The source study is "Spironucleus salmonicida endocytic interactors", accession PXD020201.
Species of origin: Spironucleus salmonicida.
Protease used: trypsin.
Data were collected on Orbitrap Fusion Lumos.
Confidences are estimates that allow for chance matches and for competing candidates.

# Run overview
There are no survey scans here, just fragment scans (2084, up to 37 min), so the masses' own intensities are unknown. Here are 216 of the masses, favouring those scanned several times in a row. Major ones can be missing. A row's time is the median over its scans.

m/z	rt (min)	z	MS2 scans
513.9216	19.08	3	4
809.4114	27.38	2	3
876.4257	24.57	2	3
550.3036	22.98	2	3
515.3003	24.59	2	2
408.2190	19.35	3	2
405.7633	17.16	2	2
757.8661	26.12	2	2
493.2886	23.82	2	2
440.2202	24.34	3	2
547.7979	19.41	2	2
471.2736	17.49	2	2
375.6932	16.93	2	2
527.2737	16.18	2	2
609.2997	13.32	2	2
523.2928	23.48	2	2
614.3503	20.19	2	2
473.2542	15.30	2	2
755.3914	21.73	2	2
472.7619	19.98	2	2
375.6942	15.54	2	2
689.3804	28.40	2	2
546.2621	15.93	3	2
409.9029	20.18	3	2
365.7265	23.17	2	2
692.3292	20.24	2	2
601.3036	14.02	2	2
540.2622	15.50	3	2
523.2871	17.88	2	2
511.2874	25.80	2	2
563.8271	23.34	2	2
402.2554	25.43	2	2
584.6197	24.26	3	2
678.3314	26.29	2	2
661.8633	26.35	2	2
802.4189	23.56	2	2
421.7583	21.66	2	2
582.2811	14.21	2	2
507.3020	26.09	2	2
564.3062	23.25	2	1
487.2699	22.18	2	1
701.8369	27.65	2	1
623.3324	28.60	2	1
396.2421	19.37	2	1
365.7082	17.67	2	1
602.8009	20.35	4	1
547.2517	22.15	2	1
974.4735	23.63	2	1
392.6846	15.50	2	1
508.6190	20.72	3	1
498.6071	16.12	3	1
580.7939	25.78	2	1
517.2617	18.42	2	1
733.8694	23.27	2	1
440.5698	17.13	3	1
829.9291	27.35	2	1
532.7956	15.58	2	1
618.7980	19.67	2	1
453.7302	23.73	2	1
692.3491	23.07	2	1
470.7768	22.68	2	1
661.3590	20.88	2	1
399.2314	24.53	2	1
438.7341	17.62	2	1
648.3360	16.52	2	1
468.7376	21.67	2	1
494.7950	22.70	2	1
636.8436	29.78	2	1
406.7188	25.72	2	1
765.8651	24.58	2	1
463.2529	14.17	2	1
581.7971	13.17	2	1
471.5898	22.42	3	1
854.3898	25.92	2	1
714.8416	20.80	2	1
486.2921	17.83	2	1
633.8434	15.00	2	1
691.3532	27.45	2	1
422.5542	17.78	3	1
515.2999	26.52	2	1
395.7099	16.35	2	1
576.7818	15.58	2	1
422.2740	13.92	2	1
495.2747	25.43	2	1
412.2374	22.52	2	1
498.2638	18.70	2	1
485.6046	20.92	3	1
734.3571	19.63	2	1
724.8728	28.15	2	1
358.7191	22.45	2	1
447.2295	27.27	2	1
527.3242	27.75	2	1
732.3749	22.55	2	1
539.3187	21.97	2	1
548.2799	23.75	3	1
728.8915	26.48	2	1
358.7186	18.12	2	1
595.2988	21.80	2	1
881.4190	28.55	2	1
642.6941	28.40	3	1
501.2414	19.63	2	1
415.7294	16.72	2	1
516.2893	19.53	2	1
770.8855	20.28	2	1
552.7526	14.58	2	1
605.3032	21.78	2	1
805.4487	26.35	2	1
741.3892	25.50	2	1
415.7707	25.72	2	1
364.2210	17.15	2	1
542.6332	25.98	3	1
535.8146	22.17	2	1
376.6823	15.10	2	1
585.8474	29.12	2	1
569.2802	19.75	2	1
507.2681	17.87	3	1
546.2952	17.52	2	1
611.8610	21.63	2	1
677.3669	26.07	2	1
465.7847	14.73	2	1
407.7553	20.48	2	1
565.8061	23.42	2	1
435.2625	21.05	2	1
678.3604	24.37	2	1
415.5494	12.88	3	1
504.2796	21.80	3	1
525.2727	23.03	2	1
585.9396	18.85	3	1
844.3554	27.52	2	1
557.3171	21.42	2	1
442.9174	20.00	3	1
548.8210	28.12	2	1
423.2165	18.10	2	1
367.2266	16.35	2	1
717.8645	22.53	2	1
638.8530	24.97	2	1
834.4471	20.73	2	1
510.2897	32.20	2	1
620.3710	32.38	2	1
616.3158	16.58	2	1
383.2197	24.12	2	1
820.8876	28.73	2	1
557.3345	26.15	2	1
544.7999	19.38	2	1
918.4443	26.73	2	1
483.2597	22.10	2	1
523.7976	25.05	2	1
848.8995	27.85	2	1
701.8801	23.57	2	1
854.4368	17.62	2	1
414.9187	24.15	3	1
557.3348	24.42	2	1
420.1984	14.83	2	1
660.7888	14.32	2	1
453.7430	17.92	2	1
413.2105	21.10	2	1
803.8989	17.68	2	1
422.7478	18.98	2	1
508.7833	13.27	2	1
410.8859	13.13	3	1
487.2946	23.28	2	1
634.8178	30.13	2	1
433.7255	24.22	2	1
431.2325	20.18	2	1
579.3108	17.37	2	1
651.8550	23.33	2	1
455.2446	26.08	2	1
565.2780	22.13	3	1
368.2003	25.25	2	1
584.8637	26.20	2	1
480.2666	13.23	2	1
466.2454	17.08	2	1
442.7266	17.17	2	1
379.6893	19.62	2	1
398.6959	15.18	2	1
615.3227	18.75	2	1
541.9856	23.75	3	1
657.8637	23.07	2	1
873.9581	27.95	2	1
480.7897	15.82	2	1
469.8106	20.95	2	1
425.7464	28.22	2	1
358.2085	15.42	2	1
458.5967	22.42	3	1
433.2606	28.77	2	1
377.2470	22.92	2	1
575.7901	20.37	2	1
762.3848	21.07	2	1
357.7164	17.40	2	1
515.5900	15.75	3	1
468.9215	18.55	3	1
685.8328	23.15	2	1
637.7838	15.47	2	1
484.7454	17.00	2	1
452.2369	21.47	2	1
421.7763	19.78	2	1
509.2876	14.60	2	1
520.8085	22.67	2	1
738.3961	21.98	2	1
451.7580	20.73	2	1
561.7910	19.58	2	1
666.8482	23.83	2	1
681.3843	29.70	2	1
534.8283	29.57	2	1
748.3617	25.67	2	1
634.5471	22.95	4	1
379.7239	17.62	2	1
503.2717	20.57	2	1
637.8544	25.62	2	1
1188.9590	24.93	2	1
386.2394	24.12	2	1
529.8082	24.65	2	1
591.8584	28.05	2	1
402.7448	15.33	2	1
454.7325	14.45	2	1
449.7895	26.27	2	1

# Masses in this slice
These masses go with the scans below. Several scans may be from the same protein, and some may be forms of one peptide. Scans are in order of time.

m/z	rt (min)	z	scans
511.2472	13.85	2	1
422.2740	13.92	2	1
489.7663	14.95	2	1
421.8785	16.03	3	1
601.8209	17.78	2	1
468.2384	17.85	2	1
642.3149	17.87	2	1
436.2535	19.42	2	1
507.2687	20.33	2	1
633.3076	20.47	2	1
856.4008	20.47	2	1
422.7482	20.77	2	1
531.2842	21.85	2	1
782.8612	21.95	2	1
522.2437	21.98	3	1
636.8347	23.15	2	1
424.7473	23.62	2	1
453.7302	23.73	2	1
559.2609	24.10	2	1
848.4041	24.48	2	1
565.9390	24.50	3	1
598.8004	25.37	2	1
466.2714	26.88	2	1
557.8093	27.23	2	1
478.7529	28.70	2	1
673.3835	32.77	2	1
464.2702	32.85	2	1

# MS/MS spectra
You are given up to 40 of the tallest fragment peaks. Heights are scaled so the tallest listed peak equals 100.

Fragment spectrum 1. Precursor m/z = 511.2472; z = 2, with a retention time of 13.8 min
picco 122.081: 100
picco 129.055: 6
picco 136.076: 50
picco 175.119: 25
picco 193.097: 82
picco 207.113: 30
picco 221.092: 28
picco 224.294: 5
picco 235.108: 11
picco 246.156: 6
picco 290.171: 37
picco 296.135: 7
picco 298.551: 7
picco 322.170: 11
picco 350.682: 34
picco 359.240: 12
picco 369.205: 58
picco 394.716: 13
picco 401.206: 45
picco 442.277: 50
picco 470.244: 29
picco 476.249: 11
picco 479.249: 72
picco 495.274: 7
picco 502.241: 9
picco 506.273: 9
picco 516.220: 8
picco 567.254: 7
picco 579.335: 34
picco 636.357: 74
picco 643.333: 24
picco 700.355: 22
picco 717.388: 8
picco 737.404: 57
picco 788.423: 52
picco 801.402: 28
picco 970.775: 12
Peaks accounted for:
  175.119 y1 +R
  246.156 y2 +A
  359.240 y3 +I
  506.273 y4 +M(ox)
  643.333 y5 +H
  322.170 y5++
  700.355 y6 +G
  350.682 y6++
  801.402 y7 +T
  401.206 y7++
  221.092 b2 +GY
  516.220 b5 +TGH
  442.277 y4-CH4SO
  579.335 y5-CH4SO
  290.171 y5-CH4SO++
  636.357 y6-CH4SO
  737.404 y7-CH4SO
  369.205 y7-CH4SO++
  193.097 a2
  479.249 precursor-CH4SO++
  502.241 precursor-H2O++
  296.135 internal TGH
  136.076 imm Y
Possible identities:
* GYTGHM(ox)IAR (almost certain, 99%)
From: Radical SAM superfamily protein (SS50377_12417, V6LRZ7)

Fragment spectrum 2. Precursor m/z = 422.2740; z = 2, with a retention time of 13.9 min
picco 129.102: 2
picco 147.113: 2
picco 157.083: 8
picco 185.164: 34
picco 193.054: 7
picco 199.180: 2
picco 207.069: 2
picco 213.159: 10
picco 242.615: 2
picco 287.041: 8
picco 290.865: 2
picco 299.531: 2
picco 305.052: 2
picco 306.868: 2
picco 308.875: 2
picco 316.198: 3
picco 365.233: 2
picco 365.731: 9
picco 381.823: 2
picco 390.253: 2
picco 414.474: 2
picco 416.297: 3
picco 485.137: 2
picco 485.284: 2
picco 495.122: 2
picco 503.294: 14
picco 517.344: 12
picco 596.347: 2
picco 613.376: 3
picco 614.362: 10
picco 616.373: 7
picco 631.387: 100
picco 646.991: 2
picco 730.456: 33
Peaks accounted for:
  147.113 y1 +K
  416.297 y3 +IR
  517.344 y4 +T
  631.387 y5 +N
  316.198 y5++
  730.456 y6 +V
  365.731 y6++
  213.159 b2 +IV
  129.102 y1-H2O
  613.376 y5-H2O
  614.362 y5-NH3
  185.164 a2
  485.284 internal NTIR
Possible identities:
* IVNTIRK (almost certain, 98%)
From: Heat shock protein 90 (SS50377_11929, V6LTH4)

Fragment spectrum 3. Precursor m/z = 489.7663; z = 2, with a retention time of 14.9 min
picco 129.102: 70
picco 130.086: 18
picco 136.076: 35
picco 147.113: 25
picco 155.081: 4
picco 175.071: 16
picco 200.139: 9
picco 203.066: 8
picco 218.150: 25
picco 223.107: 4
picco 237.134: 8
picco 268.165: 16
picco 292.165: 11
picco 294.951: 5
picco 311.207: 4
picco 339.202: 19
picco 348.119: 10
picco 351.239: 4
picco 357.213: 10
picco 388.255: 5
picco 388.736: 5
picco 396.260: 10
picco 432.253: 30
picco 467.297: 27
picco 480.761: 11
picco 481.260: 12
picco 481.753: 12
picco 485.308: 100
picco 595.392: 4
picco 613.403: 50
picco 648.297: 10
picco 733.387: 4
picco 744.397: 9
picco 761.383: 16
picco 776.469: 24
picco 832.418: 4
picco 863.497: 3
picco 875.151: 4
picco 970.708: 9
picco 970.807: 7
Peaks accounted for:
  147.113 y1 +K
  218.150 y2 +A
  388.255 y4 +GI
  485.308 y5 +P
  613.403 y6 +K
  776.469 y7 +Y
  388.736 y7++
  863.497 y8 +S
  432.253 y8++
  203.066 b2 +DS
  648.297 b6
  761.383 b7 +I
  832.418 b8 +A
  129.102 y1-H2O
  130.086 y1-NH3
  200.139 y2-H2O
  348.119 b3-H2O
  175.071 a2
  733.387 a7
  480.761 precursor-H2O++
  155.081 internal PG
  268.165 internal PGI
  292.165 internal YK
  339.202 internal PGIA
  396.260 internal KPGI
  136.076 imm Y
  481.260 precursor-H2O++ 13C
Possible identities:
* DSYKPGIAK (almost certain, 99%)
From: Radical SAM superfamily protein (SS50377_12417, V6LRZ7)

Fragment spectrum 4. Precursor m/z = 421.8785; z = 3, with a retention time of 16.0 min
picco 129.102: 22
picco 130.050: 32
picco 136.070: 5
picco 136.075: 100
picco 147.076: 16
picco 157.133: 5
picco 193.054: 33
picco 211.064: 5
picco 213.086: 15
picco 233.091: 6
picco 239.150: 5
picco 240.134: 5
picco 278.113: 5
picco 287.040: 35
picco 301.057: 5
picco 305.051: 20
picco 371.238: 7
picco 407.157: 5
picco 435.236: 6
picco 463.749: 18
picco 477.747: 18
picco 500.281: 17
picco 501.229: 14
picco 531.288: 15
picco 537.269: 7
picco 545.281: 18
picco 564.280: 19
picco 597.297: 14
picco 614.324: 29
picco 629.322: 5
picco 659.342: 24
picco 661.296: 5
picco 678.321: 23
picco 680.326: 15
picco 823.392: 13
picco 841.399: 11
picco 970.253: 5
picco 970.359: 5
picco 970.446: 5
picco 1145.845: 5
Peaks accounted for:
  147.076 y1 +Q
  501.229 b4
  629.322 b5 +K
  841.399 b7 +PD
  477.747 b8++ +L
  130.050 y1-NH3
  239.150 b2-H2O
  240.134 b2-NH3
  823.392 b7-H2O
  136.075 imm Y
Possible identities:
* KQEDKPDLYQ (almost certain, 99%)
From: 26S proteasome ATPase subunit S4 (SS50377_12551, V6LRU3)

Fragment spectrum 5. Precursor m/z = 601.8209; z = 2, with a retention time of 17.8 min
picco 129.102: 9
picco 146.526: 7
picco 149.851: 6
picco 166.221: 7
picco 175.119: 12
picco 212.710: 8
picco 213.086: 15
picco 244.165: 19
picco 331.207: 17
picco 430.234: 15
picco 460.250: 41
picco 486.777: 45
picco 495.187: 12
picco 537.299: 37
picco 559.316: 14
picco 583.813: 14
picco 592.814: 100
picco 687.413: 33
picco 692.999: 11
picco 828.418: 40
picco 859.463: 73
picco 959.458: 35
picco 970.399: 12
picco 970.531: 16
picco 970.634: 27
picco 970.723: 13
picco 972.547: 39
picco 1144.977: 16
Peaks accounted for:
  175.119 y1 +R
  331.207 y3 +GV
  460.250 y4 +E
  559.316 y5 +V
  687.413 y6 +K
  859.463 y8 +GD
  430.234 y8++
  972.547 y9 +L
  486.777 y9++
  537.299 y10++ +T
  213.086 b2-H2O
  592.814 precursor-H2O++
Possible identities:
* ETLGDKVEGVR (almost certain, 99%)
From: Heat shock protein 90 (SS50377_11929, V6LTH4)

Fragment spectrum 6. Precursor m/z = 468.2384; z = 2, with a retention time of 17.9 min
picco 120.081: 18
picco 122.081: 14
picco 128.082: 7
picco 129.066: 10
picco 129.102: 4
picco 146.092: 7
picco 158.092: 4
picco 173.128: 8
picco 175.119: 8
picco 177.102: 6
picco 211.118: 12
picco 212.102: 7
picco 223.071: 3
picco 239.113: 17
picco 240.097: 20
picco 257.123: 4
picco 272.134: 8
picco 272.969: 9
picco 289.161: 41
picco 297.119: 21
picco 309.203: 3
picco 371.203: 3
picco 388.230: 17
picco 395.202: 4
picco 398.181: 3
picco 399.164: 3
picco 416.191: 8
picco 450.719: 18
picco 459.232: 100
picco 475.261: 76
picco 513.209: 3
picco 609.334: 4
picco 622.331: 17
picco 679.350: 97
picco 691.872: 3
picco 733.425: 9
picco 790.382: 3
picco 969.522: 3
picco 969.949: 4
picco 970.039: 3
Peaks accounted for:
  175.119 y1 +R
  289.161 y3 +GG
  388.230 y4 +V
  475.261 y5 +S
  622.331 y6 +F
  679.350 y7 +G
  257.123 b2 +QQ
  158.092 y1-NH3
  272.134 y3-NH3
  371.203 y4-NH3
  790.382 y8-NH3
  395.202 y8-H2O++
  239.113 b2-H2O
  240.097 b2-NH3
  297.119 b3-NH3
  459.232 precursor-H2O++
  120.081 imm F
Possible identities:
* QQGFSVGGR (almost certain, 99%)
From: Uncharacterized protein (SS50377_12473, V6LTA4)

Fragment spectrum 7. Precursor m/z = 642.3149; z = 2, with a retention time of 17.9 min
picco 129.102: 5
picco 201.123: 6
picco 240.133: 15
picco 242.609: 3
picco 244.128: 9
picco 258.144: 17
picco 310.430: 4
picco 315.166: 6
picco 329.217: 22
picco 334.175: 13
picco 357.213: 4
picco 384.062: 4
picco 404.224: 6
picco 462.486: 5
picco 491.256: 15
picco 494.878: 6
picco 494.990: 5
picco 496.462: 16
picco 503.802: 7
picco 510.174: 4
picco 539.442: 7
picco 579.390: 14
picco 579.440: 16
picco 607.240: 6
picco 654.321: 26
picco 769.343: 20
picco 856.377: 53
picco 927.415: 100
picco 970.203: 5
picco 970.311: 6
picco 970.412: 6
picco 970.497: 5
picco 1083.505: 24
Peaks accounted for:
  404.224 y4
  491.256 y5 +S
  654.321 y6 +Y
  769.343 y7 +D
  856.377 y8 +S
  927.415 y9 +A
  1083.505 y11 +GV
  201.123 b2 +LS
  258.144 b3 +G
  357.213 b4 +V
  240.133 b3-H2O
  329.217 a4
  244.128 internal SGV
  315.166 internal SGVA
Possible identities:
* LSGVASDYSGTAR (almost certain, 99%)
From: Replication factor-a protein (SS50377_14294, V6LNB5)

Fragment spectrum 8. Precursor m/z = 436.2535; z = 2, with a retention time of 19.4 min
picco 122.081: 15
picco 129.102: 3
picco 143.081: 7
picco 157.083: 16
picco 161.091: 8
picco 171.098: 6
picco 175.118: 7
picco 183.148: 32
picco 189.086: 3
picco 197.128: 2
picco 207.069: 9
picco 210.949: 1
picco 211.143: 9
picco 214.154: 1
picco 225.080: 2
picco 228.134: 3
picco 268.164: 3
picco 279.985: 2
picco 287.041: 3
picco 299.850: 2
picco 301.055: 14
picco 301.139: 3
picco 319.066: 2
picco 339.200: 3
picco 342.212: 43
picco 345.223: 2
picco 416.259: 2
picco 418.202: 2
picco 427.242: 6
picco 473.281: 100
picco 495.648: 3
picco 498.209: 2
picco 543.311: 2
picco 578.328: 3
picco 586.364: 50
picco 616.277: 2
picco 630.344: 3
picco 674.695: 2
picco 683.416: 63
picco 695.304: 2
Peaks accounted for:
  175.118 y1 +R
  345.223 y3 +VA
  416.259 y4 +A
  473.281 y5 +G
  586.364 y6 +L
  683.416 y7 +P
  342.212 y7++
  189.086 b2 +ST
  161.091 a2
  427.242 precursor-H2O++
  183.148 internal PL-CO
  211.143 internal PL
  228.134 internal GAV
  268.164 internal PLG
  339.200 internal PLGA
Possible identities:
* STPLGAVAR (almost certain, 99%)
From: Pyruvate-flavodoxin oxidoreductase 3 (SS50377_15961, K7REL0)

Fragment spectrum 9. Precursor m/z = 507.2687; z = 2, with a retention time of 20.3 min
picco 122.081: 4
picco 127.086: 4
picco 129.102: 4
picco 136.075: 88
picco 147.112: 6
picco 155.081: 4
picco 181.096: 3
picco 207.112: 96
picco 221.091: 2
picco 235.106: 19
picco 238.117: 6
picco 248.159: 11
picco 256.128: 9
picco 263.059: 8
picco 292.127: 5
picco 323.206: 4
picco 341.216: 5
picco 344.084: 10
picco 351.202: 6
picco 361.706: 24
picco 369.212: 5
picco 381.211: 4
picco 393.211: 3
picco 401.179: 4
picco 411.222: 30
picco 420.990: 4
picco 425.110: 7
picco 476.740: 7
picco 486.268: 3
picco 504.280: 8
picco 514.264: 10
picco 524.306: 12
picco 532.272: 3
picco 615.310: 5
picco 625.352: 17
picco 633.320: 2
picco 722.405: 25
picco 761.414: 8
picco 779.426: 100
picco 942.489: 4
Peaks accounted for:
  147.112 y1 +K
  248.159 y2 +T
  411.222 y3 +Y
  524.306 y4 +I
  625.352 y5 +T
  722.405 y6 +P
  361.706 y6++
  779.426 y7 +G
  942.489 y8 +Y
  235.106 b2 +AY
  292.127 b3 +G
  129.102 y1-H2O
  393.211 y3-H2O
  761.414 y7-H2O
  381.211 y7-H2O++
  207.112 a2
  127.086 internal GP-CO
  155.081 internal GP
  221.091 internal YG
  238.117 internal GPT-H2O
  256.128 internal GPT
  369.212 internal GPTI
  136.075 imm Y
Possible identities:
* AYGPTIYTK (almost certain, 99%)
From: 26S proteasome ATPase subunit S4 (SS50377_12551, V6LRU3)

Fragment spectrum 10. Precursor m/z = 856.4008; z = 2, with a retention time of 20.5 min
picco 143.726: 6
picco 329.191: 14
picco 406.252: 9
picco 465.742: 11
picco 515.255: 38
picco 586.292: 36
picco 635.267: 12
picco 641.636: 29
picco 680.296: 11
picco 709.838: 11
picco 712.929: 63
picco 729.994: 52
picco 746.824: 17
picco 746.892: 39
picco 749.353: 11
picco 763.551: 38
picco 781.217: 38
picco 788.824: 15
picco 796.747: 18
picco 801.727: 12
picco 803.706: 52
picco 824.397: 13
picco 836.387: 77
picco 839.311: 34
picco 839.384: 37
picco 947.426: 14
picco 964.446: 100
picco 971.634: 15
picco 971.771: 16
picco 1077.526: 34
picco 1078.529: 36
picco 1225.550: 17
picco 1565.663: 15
Peaks accounted for:
  329.191 y3 +GPR
  515.255 y5 +GE
  586.292 y6 +A
  749.353 y7 +Y
  836.387 y8 +S
  964.446 y9 +Q
  1077.526 y10 +I
  635.267 b6
  947.426 y9-NH3
  824.397 precursor-CH4SO++
  1078.529 y10 13C
Possible identities:
* ITGSEM(ox)IQSYAGEGPR (highly likely, 90%)
From: 26S proteasome ATPase subunit S4 (SS50377_12551, V6LRU3)

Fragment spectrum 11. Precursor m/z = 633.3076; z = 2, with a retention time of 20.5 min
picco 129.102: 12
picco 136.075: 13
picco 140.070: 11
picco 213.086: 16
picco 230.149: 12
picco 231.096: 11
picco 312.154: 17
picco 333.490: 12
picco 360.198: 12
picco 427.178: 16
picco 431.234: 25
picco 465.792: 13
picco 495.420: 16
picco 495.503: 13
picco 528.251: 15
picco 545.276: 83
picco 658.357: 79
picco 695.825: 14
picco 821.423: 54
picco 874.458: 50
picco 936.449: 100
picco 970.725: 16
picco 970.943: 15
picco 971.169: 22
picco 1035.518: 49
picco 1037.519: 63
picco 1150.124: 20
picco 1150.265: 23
Peaks accounted for:
  360.198 y3 +QGR
  431.234 y4 +A
  545.276 y5 +N
  658.357 y6 +L
  821.423 y7 +Y
  936.449 y8 +D
  1035.518 y9 +V
  231.096 b2 +ET
  528.251 y5-NH3
  213.086 b2-H2O
  312.154 b3-H2O
  427.178 b4-H2O
  136.075 imm Y
Possible identities:
* ETVDYLNAQGR (almost certain, 99%)
From: Pyruvate-flavodoxin oxidoreductase 3 (SS50377_15961, K7REL0)

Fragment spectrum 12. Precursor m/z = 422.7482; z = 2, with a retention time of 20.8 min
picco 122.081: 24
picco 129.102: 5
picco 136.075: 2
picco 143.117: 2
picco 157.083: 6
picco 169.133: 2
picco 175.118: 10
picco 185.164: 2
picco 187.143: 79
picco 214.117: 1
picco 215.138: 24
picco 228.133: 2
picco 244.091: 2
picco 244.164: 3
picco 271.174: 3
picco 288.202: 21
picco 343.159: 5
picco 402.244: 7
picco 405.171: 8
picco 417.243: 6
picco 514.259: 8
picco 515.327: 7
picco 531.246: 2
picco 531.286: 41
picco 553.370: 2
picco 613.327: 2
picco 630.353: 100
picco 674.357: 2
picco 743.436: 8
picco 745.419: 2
Peaks accounted for:
  175.118 y1 +R
  288.202 y2 +I
  417.243 y3 +E
  531.286 y4 +N
  630.353 y5 +V
  743.436 y6 +L
  215.138 b2 +TL
  271.174 y2-NH3
  514.259 y4-NH3
  613.327 y5-NH3
  187.143 a2
  214.117 internal VN
  244.091 internal NE
  343.159 internal VNE
Possible identities:
* TLVNEIR (almost certain, 99%)
From: Bystin (SS50377_13967, V6LMX8)

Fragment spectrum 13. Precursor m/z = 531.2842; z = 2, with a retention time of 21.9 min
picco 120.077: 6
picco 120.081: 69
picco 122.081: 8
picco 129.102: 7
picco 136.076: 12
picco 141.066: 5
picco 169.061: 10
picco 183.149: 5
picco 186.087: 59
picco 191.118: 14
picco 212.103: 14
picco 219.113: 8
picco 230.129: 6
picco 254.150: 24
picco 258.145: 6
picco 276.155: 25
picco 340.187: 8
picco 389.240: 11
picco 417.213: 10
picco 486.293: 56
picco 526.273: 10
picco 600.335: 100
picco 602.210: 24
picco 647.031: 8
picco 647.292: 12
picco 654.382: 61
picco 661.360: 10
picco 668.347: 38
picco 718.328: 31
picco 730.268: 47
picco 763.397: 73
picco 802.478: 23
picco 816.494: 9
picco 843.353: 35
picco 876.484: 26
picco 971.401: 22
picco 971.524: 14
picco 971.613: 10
Peaks accounted for:
  276.155 y2 +EK
  389.240 y3 +L
  600.335 y5 +PN
  763.397 y6 +Y
  876.484 y7 +I
  186.087 b2 +AN
  129.102 y1-H2O
  258.145 y2-H2O
  169.061 b2-NH3
  136.076 imm Y
Possible identities:
* ANIYPNLEK (almost certain, 98%)
From: Palmitoyltransferase (SS50377_11484, V6M4R8)

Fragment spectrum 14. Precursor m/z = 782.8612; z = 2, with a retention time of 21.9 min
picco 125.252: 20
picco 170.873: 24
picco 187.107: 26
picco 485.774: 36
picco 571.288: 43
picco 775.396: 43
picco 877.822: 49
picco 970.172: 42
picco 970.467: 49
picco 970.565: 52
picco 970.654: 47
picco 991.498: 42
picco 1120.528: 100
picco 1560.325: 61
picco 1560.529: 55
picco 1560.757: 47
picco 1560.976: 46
Peaks accounted for:
  571.288 y4
  991.498 y7 +EYK
  1120.528 y8 +E
  187.107 a2
Possible identities:
* DVTEEEYKNFYK (highly likely, 90%)
From: Heat shock protein 90 (SS50377_11929, V6LTH4)

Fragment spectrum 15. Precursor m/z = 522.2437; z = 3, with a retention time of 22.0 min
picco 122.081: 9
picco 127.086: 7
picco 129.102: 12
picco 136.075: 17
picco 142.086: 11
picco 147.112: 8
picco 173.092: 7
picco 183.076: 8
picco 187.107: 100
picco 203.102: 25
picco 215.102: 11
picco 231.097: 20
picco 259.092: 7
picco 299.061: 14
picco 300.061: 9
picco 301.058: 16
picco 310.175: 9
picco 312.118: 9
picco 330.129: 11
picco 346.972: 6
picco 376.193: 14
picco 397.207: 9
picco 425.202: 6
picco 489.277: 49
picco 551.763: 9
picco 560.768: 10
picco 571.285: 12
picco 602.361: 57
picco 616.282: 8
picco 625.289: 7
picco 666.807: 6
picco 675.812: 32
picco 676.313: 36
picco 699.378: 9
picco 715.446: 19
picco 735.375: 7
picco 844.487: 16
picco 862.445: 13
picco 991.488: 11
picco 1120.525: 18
Same neutral mass as scan 14, at another charge and at about the same time. The peaks in common include scan 14's y4, y7 and y8.
Peaks accounted for:
  147.112 y1 +K
  310.175 y2 +Y
  571.285 y4 +NF
  699.378 y5 +K
  862.445 y6 +Y
  991.488 y7 +E
  1120.525 y8 +E
  560.768 y8++
  625.289 y9++ +E
  675.812 y10++ +T
  215.102 b2 +DV
  129.102 y1-H2O
  551.763 y8-H2O++
  616.282 y9-H2O++
  666.807 y10-H2O++
  187.107 a2
  203.102 internal TE-CO
  231.097 internal TE
  259.092 internal EE
  136.075 imm Y
  676.313 y10++ 13C
Possible identities:
* DVTEEEYKNFYK (almost certain, 99%)
From: Heat shock protein 90 (SS50377_11929, V6LTH4)
Another precursor seems to contribute: EAEIILNSR (2+, m/z 522.79): b3 330.129, y3 376.193, y4 489.277, y5 602.361, y6 715.446, y7 844.487

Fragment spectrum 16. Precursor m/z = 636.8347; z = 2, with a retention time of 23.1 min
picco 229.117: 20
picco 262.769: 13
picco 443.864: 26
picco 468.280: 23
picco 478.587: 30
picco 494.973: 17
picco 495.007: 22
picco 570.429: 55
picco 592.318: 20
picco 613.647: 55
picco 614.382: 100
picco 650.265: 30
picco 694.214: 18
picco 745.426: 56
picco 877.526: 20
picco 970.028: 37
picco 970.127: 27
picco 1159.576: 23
Peaks accounted for:
  614.382 y6
  745.426 y7 +M
  1159.576 y11
  229.117 b2 +ID
  468.280 internal PLSAV
Possible identities:
* IDNGQMPLSAVK (highly likely, 90%)
From: non-specific serine/threonine protein kinase (SS50377_16013, V6LI15)

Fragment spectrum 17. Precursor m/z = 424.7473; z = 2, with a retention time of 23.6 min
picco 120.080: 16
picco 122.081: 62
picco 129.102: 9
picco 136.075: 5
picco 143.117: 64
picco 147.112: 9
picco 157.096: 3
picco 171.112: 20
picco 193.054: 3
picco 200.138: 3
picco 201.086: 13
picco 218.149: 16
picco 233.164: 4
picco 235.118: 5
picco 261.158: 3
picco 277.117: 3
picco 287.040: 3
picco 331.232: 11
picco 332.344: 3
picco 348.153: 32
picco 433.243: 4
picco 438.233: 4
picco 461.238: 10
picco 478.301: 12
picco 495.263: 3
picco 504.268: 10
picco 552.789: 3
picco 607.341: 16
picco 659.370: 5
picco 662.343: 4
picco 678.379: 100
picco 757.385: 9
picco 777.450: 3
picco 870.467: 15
Peaks accounted for:
  147.112 y1 +K
  218.149 y2 +A
  331.232 y3 +L
  478.301 y4 +F
  607.341 y5 +E
  678.379 y6 +A
  777.450 y7 +V
  171.112 b2 +AV
  129.102 y1-H2O
  200.138 y2-H2O
  143.117 a2
  201.086 internal AE
  233.164 internal FL-CO
  261.158 internal FL
  277.117 internal EF
  348.153 internal AEF
  461.238 internal AEFL
  120.080 imm F
Possible identities:
* AVAEFLAK (almost certain, 99%)
From: Pyruvate-flavodoxin oxidoreductase 3 (SS50377_15961, K7REL0)

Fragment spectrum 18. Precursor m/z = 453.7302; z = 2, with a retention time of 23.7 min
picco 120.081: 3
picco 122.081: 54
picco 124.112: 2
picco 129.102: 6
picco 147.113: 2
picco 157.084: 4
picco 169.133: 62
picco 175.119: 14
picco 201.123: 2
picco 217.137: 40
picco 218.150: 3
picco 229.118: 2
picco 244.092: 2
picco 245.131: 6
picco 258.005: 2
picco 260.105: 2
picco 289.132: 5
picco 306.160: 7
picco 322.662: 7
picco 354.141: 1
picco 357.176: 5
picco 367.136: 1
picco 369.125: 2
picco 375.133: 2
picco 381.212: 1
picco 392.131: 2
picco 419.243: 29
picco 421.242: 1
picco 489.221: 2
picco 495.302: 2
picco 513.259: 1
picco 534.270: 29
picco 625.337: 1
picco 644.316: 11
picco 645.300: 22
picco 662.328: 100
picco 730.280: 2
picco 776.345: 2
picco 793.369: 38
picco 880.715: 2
Peaks accounted for:
  175.119 y1 +R
  306.160 y2 +M
  419.243 y3 +L
  534.270 y4 +D
  662.328 y5 +Q
  793.369 y6 +M
  245.131 b2 +LM
  289.132 y2-NH3
  644.316 y5-H2O
  645.300 y5-NH3
  322.662 y5-H2O++
  776.345 y6-NH3
  217.137 a2
  201.123 internal DL-CO
  229.118 internal DL
  244.092 internal QD
  260.105 internal MQ
  357.176 internal QDL
  375.133 internal MQD
Possible identities:
* LMQDLMR (almost certain, 99%)
From: Radical SAM superfamily protein (SS50377_12417, V6LRZ7)
Another precursor seems to contribute: TDHNFDLMYAK (3+, m/z 452.21): y1 147.113, y2 218.150, b3 354.141, y3 381.212, y5 625.337, b6 730.280

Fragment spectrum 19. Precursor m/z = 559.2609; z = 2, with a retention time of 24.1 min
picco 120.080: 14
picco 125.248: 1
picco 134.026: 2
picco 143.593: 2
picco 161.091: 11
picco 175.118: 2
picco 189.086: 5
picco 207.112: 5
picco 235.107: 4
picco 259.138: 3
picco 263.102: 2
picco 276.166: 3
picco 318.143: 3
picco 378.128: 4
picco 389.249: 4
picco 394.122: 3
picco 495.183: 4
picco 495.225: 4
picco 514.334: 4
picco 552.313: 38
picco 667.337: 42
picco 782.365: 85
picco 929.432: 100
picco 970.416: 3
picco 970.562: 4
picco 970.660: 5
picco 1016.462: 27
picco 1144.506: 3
Peaks accounted for:
  175.118 y1 +R
  276.166 y2 +T
  389.249 y3 +I
  552.313 y4 +Y
  667.337 y5 +D
  782.365 y6 +D
  929.432 y7 +F
  1016.462 y8 +S
  189.086 b2 +TS
  259.138 y2-NH3
  318.143 b3-H2O
  161.091 a2
  207.112 internal SF-CO
  235.107 internal SF
  263.102 internal FD
  378.128 internal FDD
  394.122 internal DDY
  120.080 imm F
Possible identities:
* TSFDDYITR (almost certain, 99%)
From: Heat shock protein 90 (SS50377_11929, V6LTH4)

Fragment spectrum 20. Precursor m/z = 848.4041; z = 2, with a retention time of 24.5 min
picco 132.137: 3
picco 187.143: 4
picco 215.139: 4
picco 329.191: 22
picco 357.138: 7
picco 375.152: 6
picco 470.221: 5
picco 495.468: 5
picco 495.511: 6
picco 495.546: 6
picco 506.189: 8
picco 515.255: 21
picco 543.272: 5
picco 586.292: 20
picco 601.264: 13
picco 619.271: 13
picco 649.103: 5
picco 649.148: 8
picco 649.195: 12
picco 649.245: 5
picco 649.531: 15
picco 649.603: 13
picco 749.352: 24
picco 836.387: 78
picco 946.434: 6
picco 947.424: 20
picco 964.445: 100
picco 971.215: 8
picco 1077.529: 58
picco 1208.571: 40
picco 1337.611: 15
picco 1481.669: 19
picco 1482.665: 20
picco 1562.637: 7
Against scan 10, the neutral mass is about 15.99 Da lighter. Recurring here: scan 10's y3, y5, y6, y7, y8, y9 and y10. Shifted by that mass: that scan's b6 to 619.271.
Peaks accounted for:
  329.191 y3 +GPR
  515.255 y5 +GE
  586.292 y6 +A
  749.352 y7 +Y
  836.387 y8 +S
  964.445 y9 +Q
  1077.529 y10 +I
  1208.571 y11 +M
  1337.611 y12 +E
  1481.669 y14 +GS
  215.139 b2 +IT
  619.271 b6
  946.434 y9-H2O
  947.424 y9-NH3
  470.221 b5-H2O
  601.264 b6-H2O
  187.143 a2
  375.152 internal TGSE
  1482.665 y14 13C
Possible identities:
* ITGSEMIQSYAGEGPR (almost certain, 99%)
From: 26S proteasome ATPase subunit S4 (SS50377_12551, V6LRU3)

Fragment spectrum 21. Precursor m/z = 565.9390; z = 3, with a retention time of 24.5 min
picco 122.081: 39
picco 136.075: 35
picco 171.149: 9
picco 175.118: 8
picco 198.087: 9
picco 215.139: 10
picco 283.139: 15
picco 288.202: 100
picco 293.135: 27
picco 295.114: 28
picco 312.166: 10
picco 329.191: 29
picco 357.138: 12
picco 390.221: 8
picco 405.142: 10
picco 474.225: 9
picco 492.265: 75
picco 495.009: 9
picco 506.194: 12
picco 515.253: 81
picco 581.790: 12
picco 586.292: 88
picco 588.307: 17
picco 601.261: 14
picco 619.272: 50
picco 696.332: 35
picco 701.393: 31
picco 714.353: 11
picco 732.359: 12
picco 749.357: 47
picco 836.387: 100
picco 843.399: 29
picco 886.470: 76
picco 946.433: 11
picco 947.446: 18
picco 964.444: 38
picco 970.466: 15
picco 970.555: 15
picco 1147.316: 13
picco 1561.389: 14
The same neutral mass as scan 20, at another charge and at about the same time. Recurring here: that scan's b2, b6, y3, y5, y6, y7, y8 and y9.
Peaks accounted for:
  175.118 y1 +R
  329.191 y3 +GP
  515.253 y5 +GE
  586.292 y6 +A
  749.357 y7 +Y
  836.387 y8 +S
  964.444 y9 +Q
  215.139 b2 +IT
  619.272 b6
  732.359 b7 +I
  947.446 b9 +QS
  312.166 y3-NH3
  946.433 y9-H2O
  601.261 b6-H2O
  714.353 b7-H2O
  405.142 internal GSEM
  136.075 imm Y
Possible identities:
* ITGSEMIQSYAGEGPR (almost certain, 99%)
From: 26S proteasome ATPase subunit S4 (SS50377_12551, V6LRU3)

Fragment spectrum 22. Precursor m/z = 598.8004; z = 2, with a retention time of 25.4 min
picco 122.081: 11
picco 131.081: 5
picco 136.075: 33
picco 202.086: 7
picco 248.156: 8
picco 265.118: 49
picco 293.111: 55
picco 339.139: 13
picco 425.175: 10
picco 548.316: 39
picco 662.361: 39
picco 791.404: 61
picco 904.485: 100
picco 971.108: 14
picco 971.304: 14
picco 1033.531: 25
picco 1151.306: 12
Peaks accounted for:
  548.316 y4
  662.361 y5 +N
  791.404 y6 +E
  904.485 y7 +I
  1033.531 y8 +E
  293.111 b2 +YE
  265.118 a2
  136.075 imm Y
Possible identities:
* YEIENPYLR (almost certain, 99%)
From: Kinase, CMGC DYRK (SS50377_13908, V6LYN0)

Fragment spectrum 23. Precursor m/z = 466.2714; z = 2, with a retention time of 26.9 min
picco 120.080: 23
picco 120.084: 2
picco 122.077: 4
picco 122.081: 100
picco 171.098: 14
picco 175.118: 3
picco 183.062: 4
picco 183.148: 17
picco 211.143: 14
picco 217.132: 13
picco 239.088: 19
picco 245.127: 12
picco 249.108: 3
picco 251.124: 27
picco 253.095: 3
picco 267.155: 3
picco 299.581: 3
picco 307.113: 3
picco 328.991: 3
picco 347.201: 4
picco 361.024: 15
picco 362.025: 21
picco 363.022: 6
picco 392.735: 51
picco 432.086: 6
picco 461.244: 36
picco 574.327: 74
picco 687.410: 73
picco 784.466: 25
Peaks accounted for:
  175.118 y1 +R
  347.201 y3 +AT
  461.244 y4 +N
  574.327 y5 +L
  687.410 y6 +L
  784.466 y7 +P
  392.735 y7++
  245.127 b2 +FP
  217.132 a2
  183.148 internal PL-CO
  211.143 internal PL
  120.080 imm F
Possible identities:
* FPLLNATR (almost certain, 99%)
From: ATP-dependent RNA helicase (SS50377_15659, V6LJ62)

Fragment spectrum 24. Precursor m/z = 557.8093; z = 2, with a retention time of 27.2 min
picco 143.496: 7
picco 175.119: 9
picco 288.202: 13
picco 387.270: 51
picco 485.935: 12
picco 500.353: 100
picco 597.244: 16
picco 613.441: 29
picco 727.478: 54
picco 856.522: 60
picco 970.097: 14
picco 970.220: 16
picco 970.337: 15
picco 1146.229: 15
Peaks accounted for:
  175.119 y1 +R
  288.202 y2 +L
  387.270 y3 +V
  500.353 y4 +L
  613.441 y5 +L
  727.478 y6 +N
  856.522 y7 +E
  597.244 b5-H2O
Possible identities:
* EEENLLVLR (almost certain, 99%)
From: Heat shock protein 90 (SS50377_11929, V6LTH4)

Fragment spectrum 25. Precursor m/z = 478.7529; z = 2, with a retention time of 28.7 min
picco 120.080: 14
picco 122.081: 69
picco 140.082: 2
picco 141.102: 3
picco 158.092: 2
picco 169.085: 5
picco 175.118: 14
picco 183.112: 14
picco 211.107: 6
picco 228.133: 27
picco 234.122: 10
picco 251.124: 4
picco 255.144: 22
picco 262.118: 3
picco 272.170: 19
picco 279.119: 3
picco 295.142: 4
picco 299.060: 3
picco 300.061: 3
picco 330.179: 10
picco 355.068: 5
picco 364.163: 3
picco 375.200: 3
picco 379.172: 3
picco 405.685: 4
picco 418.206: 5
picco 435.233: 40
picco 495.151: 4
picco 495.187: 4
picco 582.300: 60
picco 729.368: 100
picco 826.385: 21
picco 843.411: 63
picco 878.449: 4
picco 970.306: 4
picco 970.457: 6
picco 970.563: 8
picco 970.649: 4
Peaks accounted for:
  175.118 y1 +R
  272.170 y2 +P
  435.233 y3 +Y
  582.300 y4 +F
  729.368 y5 +F
  843.411 y6 +N
  228.133 b2 +IN
  375.200 b3 +F
  158.092 y1-NH3
  255.144 y2-NH3
  418.206 y3-NH3
  826.385 y6-NH3
  211.107 b2-NH3
  234.122 internal NF-CO
  262.118 internal NF
  295.142 internal FF
  120.080 imm F
Possible identities:
* INFFYPR (almost certain, 99%)
From: Uncharacterized protein (SS50377_14061, V6LQU0)

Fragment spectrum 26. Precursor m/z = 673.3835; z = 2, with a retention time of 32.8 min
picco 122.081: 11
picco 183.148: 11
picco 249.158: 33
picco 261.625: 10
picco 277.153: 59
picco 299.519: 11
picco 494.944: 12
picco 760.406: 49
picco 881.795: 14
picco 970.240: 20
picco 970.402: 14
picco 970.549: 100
Peaks accounted for:
  760.406 y6
  970.549 y8 +PL
  277.153 b2 +IY
  249.158 a2
Possible identities:
* IYVPLPNFVQR (highly likely, 90%)
From: 26S proteasome ATPase subunit S4 (SS50377_12551, V6LRU3)

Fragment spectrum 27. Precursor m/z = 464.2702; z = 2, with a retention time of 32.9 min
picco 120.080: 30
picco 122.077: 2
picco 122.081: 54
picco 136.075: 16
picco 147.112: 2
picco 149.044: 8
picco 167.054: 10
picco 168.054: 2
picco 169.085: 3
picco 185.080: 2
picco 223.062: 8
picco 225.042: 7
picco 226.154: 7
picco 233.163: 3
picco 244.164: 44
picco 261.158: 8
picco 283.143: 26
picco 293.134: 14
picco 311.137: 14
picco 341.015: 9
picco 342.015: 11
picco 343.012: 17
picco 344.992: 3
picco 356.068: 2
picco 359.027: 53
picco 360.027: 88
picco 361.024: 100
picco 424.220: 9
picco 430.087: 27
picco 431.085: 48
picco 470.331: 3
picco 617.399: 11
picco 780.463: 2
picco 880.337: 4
Peaks accounted for:
  147.112 y1 +K
  244.164 y2 +P
  470.331 y4 +LI
  617.399 y5 +F
  780.463 y6 +Y
  311.137 b2 +FY
  226.154 y2-H2O
  283.143 a2
  424.220 internal YFL
  120.080 imm F
  136.075 imm Y
Possible identities:
* FYFLIPK (almost certain, 98%)
From: Uncharacterized protein (SS50377_14061, V6LQU0)

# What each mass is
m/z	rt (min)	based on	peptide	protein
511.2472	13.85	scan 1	GYTGHM(ox)IAR	Radical SAM superfamily protein (V6LRZ7)
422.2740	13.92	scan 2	IVNTIRK	Heat shock protein 90 (V6LTH4)
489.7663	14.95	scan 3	DSYKPGIAK	Radical SAM superfamily protein (V6LRZ7)
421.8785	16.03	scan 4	KQEDKPDLYQ	26S proteasome ATPase subunit S4 (V6LRU3)
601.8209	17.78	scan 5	ETLGDKVEGVR	Heat shock protein 90 (V6LTH4)
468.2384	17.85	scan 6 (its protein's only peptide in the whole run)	QQGFSVGGR	Uncharacterized protein (V6LTA4) (rests on one peptide)
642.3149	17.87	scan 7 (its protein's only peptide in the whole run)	LSGVASDYSGTAR	Replication factor-a protein (V6LNB5) (rests on one peptide)
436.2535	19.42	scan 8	STPLGAVAR	Pyruvate-flavodoxin oxidoreductase 3 (K7REL0)
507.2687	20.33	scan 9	AYGPTIYTK	26S proteasome ATPase subunit S4 (V6LRU3)
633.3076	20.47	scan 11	ETVDYLNAQGR	Pyruvate-flavodoxin oxidoreductase 3 (K7REL0)
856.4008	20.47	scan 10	ITGSEM(ox)IQSYAGEGPR	26S proteasome ATPase subunit S4 (V6LRU3)
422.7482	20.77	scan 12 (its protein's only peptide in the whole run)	TLVNEIR	Bystin (V6LMX8) (rests on one peptide)
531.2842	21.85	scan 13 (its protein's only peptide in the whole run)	ANIYPNLEK	Palmitoyltransferase (V6M4R8) (rests on one peptide)
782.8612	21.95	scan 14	DVTEEEYKNFYK	Heat shock protein 90 (V6LTH4)
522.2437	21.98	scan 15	DVTEEEYKNFYK	Heat shock protein 90 (V6LTH4)
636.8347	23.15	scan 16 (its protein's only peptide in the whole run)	IDNGQMPLSAVK	non-specific serine/threonine protein kinase (V6LI15) (rests on one peptide)
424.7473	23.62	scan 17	AVAEFLAK	Pyruvate-flavodoxin oxidoreductase 3 (K7REL0)
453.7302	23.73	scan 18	LMQDLMR	Radical SAM superfamily protein (V6LRZ7)
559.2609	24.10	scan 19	TSFDDYITR	Heat shock protein 90 (V6LTH4)
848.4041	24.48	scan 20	ITGSEMIQSYAGEGPR	26S proteasome ATPase subunit S4 (V6LRU3)
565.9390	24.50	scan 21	ITGSEMIQSYAGEGPR	26S proteasome ATPase subunit S4 (V6LRU3)
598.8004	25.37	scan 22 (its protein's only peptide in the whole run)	YEIENPYLR	Kinase, CMGC DYRK (V6LYN0) (rests on one peptide)
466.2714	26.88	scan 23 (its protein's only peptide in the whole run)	FPLLNATR	ATP-dependent RNA helicase (V6LJ62) (rests on one peptide)
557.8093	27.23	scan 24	EEENLLVLR	Heat shock protein 90 (V6LTH4)
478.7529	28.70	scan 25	INFFYPR	Uncharacterized protein (V6LQU0)
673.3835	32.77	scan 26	IYVPLPNFVQR	26S proteasome ATPase subunit S4 (V6LRU3)
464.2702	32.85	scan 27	FYFLIPK	Uncharacterized protein (V6LQU0)

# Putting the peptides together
- Scans 1, 3 and 18: 3 peptides of Radical SAM superfamily protein (SS50377_12417, V6LRZ7). These scans cover residues 133-141 and 192-207 of its 362 residues.
- Scans 2, 5, 14, 15, 19 and 24: 5 peptides of Heat shock protein 90 (SS50377_11929, V6LTH4). These scans cover residues 70-78, 272-283, 379-385, 446-454 and 548-558 of its 696 residues.
- Scans 4, 9, 10, 20, 21 and 26: 4 peptides of 26S proteasome ATPase subunit S4 (SS50377_12551, V6LRU3). These scans cover residues 115-123, 241-256, 342-352 and 421-430 of its 430 residues.
- Scans 8, 11 and 17: 3 peptides of Pyruvate-flavodoxin oxidoreductase 3 (SS50377_15961, K7REL0). These scans cover residues 281-291, 1027-1035 and 1138-1145 of its 1185 residues.
- Scans 25 and 27: 2 peptides of Uncharacterized protein (SS50377_14061, V6LQU0). These scans cover residues 231-237 and 269-275 of its 446 residues.